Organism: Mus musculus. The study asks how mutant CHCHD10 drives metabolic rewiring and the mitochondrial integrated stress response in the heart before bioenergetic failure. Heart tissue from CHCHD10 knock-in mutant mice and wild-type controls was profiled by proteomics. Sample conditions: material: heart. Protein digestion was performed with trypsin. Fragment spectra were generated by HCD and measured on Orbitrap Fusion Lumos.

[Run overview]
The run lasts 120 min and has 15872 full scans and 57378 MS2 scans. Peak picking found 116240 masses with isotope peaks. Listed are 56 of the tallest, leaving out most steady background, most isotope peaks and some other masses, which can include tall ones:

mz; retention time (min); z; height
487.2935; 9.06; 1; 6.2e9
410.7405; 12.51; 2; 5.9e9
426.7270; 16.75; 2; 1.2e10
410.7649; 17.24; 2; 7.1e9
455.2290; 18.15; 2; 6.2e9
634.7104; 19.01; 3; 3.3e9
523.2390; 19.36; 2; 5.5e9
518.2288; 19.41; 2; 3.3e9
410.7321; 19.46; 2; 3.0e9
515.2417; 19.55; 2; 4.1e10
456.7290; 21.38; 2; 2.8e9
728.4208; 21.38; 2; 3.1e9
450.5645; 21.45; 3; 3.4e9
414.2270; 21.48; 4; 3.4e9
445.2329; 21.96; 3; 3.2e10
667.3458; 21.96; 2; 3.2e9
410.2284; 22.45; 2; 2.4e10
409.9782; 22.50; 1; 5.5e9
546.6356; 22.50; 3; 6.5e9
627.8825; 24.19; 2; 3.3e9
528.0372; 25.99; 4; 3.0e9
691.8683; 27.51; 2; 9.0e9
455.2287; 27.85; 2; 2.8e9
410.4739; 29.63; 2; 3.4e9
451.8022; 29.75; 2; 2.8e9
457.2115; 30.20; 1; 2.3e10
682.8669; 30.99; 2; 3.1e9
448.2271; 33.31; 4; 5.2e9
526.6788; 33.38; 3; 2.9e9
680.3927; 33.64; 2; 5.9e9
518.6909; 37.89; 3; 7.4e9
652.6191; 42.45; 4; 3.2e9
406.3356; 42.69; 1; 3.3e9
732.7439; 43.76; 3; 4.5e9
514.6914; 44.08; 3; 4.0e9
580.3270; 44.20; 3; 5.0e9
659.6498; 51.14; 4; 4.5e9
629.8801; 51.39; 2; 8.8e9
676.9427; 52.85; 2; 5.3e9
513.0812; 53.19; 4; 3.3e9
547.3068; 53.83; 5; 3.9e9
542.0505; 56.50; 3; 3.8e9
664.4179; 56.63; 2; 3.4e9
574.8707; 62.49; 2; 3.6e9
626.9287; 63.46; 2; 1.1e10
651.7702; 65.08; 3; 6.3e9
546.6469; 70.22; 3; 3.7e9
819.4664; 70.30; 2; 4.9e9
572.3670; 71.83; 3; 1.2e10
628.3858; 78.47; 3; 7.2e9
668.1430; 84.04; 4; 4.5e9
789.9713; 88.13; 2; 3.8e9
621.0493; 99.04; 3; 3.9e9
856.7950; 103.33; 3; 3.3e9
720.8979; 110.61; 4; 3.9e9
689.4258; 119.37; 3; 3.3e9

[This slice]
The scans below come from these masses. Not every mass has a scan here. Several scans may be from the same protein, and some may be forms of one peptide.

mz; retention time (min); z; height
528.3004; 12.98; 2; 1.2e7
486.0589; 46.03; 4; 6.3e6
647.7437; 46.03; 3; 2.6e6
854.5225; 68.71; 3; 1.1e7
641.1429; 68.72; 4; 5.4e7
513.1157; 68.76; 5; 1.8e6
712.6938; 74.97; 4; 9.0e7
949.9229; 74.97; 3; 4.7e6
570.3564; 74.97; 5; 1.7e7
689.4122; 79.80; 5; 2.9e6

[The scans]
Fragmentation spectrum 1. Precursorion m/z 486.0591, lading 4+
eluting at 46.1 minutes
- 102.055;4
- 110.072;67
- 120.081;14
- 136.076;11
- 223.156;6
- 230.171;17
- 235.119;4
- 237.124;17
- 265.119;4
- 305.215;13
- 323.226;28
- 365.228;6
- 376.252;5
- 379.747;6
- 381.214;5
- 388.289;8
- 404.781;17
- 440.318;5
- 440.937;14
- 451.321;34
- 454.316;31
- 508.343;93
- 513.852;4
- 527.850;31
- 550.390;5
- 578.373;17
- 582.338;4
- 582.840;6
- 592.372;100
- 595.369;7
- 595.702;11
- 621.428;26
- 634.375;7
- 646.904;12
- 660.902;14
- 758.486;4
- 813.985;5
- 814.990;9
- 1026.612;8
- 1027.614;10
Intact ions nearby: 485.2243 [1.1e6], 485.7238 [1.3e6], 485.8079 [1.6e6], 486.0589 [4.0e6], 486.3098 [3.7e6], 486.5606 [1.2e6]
Shortlist: {"[TMTpro]-AK[TMTpro]VFEHIGK[TMTpro]": 0.99}
Protein: Catalase (Cat, P24270)
Peak labels: 102.055 -> imm E, 110.072 -> imm H, 120.081 -> imm F, 305.215 -> tag ion, 376.252 -> b1, 379.747 -> y4^2+, 404.781 -> b2^2+, 440.937 -> b6^3+, 451.321 -> y1, 454.316 -> b3^2+, 508.343 -> y2, 527.850 -> b4^2+, 592.372 -> b5^2+, 621.428 -> y3, 660.902 -> b6^2+, 758.486 -> y4

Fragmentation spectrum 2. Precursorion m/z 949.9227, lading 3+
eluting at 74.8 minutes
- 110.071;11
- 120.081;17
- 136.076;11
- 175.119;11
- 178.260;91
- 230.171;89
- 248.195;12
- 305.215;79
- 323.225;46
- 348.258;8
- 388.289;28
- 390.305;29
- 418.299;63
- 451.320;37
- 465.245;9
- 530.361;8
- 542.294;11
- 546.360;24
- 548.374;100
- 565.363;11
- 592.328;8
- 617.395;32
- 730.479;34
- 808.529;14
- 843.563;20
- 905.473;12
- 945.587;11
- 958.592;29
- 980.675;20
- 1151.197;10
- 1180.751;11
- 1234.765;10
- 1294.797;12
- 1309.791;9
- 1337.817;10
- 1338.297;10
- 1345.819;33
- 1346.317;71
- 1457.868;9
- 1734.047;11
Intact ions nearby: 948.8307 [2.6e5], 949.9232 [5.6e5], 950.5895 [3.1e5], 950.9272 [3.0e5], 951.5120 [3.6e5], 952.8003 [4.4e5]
Shortlist: {"[TMTpro]-IQALLDK[TMTpro]YNAEK[TMTpro]PK[TMTpro]": 0.99}
Protein: Catalase (Cat, P24270)
Peak labels: 136.076 -> imm Y, 305.215 -> tag ion, 390.305 -> a1, 418.299 -> b1, 451.320 -> y1, 530.361 -> y2-18, 546.360 -> b2, 548.374 -> y2, 617.395 -> b3, 730.479 -> b4, 843.563 -> b5, 945.587 -> y8^2+, 958.592 -> b6, 980.675 -> y3, 1180.751 -> y5, 1294.797 -> y6, 1457.868 -> y7

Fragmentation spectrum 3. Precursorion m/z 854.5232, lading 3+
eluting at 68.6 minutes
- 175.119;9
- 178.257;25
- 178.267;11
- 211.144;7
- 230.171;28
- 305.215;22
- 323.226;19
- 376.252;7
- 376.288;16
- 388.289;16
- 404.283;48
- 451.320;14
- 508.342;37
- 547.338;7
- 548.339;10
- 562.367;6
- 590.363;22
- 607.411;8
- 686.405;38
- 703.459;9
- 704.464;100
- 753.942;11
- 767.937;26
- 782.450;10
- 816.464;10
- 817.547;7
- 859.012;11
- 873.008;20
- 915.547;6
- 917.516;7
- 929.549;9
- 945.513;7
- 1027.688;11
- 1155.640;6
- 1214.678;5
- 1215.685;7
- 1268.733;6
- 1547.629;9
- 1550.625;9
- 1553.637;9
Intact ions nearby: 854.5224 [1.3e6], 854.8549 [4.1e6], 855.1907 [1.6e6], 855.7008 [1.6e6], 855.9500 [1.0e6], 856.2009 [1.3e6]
Shortlist: {"[TMTpro]-VWPHK[TMTpro]DYPLIPVGK[TMTpro]": 0.99}
Protein: Catalase (Cat, P24270)
Peak labels: 211.144 -> int. PL, 305.215 -> tag ion, 376.288 -> a1, 404.283 -> b1, 451.320 -> y1, 508.342 -> y2, 548.339 -> int. K[TMTpro]D, 562.367 -> a2, 590.363 -> b2, 607.411 -> y3, 686.405 -> b6^2+, 704.464 -> y4, 767.937 -> b7^2+, 782.450 -> int. PHK[TMTpro]D, 816.464 -> b8^2+, 817.547 -> y5, 873.008 -> b9^2+, 929.549 -> b10^2+, 945.513 -> int. PHK[TMTpro]DY, 1027.688 -> y7

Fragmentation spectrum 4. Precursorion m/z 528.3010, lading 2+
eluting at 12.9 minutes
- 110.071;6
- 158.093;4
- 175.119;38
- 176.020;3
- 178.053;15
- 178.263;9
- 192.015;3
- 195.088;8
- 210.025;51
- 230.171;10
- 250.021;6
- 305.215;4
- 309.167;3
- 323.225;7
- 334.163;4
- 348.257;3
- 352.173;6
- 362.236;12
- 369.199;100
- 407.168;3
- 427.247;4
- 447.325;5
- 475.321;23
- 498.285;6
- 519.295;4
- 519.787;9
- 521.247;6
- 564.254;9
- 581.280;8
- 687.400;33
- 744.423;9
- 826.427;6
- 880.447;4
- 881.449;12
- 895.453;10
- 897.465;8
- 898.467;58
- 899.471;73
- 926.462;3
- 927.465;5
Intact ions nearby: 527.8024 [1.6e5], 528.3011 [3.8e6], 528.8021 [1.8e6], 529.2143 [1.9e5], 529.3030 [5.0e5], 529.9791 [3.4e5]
Shortlist: {"[TMTpro]-GIPDGHR": 0.99}
Protein: Catalase (Cat, P24270) (or a close relative)
Peak labels: 110.071 -> imm H, 158.093 -> y1-17, 175.119 -> y1, 195.088 -> int. GH, 305.215 -> tag ion, 352.173 -> y3-17, 362.236 -> b1, 369.199 -> y3, 407.168 -> int. PDGH, 447.325 -> a2, 475.321 -> b2, 519.295 -> parent-18^2+, 519.787 -> parent-17^2+, 564.254 -> y5-17, 581.280 -> y5, 687.400 -> b4, 744.423 -> b5

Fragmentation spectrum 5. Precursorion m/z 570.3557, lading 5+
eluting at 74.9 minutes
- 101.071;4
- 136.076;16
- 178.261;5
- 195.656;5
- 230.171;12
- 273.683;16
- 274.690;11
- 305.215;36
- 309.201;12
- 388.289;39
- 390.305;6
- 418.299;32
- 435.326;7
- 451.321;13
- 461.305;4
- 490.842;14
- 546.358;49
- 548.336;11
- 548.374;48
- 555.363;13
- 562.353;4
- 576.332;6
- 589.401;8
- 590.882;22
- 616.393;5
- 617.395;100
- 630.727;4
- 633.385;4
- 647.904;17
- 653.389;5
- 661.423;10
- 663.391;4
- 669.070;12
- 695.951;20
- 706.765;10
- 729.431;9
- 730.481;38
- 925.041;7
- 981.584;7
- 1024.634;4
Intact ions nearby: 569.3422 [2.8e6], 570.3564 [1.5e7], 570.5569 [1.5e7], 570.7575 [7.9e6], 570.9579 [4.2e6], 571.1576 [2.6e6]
Same neutral mass as scan 2, at another charge and at about the same time. Shared peaks include that scan's b1, b2, b3, b4, y1 and y2.
Shortlist: {"[TMTpro]-IQALLDK[TMTpro]YNAEK[TMTpro]PK[TMTpro]": 0.99}
Protein: Catalase (Cat, P24270)
Peak labels: 101.071 -> imm Q, 136.076 -> imm Y, 274.690 -> y2^2+, 305.215 -> tag ion, 390.305 -> a1, 418.299 -> b1, 451.321 -> y1, 490.842 -> y3^2+, 546.358 -> b2, 548.336 -> int. DK[TMTpro], 548.374 -> y2, 555.363 -> y4^2+, 562.353 -> int. EK[TMTpro], 589.401 -> a3, 590.882 -> y5^2+, 617.395 -> b3, 630.727 -> y8^3+, 647.904 -> y6^2+, 661.423 -> int. LDK[TMTpro], 669.070 -> y9^3+, 695.951 -> b7^2+, 706.765 -> y10^3+, 729.431 -> y7^2+, 730.481 -> b4

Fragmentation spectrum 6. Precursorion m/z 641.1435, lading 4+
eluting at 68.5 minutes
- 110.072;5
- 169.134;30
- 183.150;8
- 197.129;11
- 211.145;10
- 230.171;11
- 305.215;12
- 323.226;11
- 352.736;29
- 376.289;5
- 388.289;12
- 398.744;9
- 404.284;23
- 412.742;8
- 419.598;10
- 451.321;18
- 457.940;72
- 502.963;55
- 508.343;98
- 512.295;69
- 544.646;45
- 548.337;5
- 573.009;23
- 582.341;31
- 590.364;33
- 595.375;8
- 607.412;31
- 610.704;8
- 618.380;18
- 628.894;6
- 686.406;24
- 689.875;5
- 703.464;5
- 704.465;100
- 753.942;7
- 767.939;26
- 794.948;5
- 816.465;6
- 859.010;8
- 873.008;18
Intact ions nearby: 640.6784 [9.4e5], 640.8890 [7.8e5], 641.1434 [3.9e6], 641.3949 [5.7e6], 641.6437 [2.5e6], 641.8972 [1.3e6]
Same neutral mass as scan 3, at another charge and at about the same time. The peaks in common include scan 3's b6^2+, b7^2+, b8^2+, b9^2+, y1, y2, y3 and y4.
Shortlist: {"[TMTpro]-VWPHK[TMTpro]DYPLIPVGK[TMTpro]": 0.99}
Protein: Catalase (Cat, P24270)
Peak labels: 110.072 -> imm H, 169.134 -> int. PV-28, 183.150 -> int. PL-28, 197.129 -> int. PV, 211.145 -> int. PL, 305.215 -> tag ion, 352.736 -> y4^2+, 376.289 -> a1, 404.284 -> b1, 412.742 -> b4^2+, 419.598 -> b5^3+, 451.321 -> y1, 457.940 -> b6^3+, 508.343 -> y2, 512.295 -> b7^3+, 544.646 -> b8^3+, 548.337 -> int. K[TMTpro]D, 582.341 -> b9^3+, 590.364 -> b2, 607.412 -> y3, 628.894 -> b5^2+, 686.406 -> b6^2+, 704.465 -> y4, 767.939 -> b7^2+, 816.465 -> b8^2+, 873.008 -> b9^2+

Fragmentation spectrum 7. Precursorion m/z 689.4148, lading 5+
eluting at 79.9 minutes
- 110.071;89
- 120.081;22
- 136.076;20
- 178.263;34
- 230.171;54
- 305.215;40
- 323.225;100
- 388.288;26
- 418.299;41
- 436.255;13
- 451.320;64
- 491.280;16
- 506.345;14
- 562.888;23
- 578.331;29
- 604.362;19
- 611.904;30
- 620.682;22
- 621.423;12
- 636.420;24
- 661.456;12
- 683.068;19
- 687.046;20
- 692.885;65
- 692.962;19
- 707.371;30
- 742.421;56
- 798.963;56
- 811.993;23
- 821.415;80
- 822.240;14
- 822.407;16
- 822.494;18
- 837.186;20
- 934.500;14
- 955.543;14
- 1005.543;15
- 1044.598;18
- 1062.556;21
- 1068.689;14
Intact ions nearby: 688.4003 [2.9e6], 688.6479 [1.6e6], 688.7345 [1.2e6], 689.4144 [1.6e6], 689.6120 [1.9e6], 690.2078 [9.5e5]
Shortlist: {"[TMTpro]-LC[Carbamidomethyl]ENIAGHLK[TMTpro]DAQLFIQK[TMTpro]K[TMTpro]": 0.99}
Protein: Catalase (Cat, P24270)
Peak labels: 110.071 -> imm H, 120.081 -> imm F, 305.215 -> tag ion, 418.299 -> b1, 451.320 -> y1, 506.345 -> y3^2+, 562.888 -> y4^2+, 578.331 -> b2, 620.682 -> b11^3+, 636.420 -> y5^2+, 687.046 -> b13^3+, 692.962 -> y6^2+, 707.371 -> b3, 821.415 -> b4, 837.186 -> y14^3+, 934.500 -> b5, 1005.543 -> b6, 1062.556 -> b7

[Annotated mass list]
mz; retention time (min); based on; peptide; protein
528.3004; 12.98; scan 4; [TMTpro]-GIPDGHR; Cat (or a close relative)
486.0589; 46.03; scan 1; [TMTpro]-AK[TMTpro]VFEHIGK[TMTpro]; Cat
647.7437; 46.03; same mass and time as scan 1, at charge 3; [TMTpro]-AK[TMTpro]VFEHIGK[TMTpro]; Cat
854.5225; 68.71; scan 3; [TMTpro]-VWPHK[TMTpro]DYPLIPVGK[TMTpro]; Cat
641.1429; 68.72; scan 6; [TMTpro]-VWPHK[TMTpro]DYPLIPVGK[TMTpro]; Cat
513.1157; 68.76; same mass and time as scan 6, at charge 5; [TMTpro]-VWPHK[TMTpro]DYPLIPVGK[TMTpro]; Cat
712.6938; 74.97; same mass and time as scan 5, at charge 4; [TMTpro]-IQALLDK[TMTpro]YNAEK[TMTpro]PK[TMTpro]; Cat
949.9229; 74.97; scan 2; [TMTpro]-IQALLDK[TMTpro]YNAEK[TMTpro]PK[TMTpro]; Cat
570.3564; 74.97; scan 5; [TMTpro]-IQALLDK[TMTpro]YNAEK[TMTpro]PK[TMTpro]; Cat
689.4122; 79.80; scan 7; [TMTpro]-LC[Carbamidomethyl]ENIAGHLK[TMTpro]DAQLFIQK[TMTpro]K[TMTpro]; Cat

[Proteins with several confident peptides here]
- Scans 1, 2, 3, 4, 5, 6 and 7: 5 peptides of Catalase (Cat, P24270). These scans cover residues 97-105, 204-210, 302-315, 459-477 and 493-506 of its 527 residues. 1 of the peptides could also come from a close relative.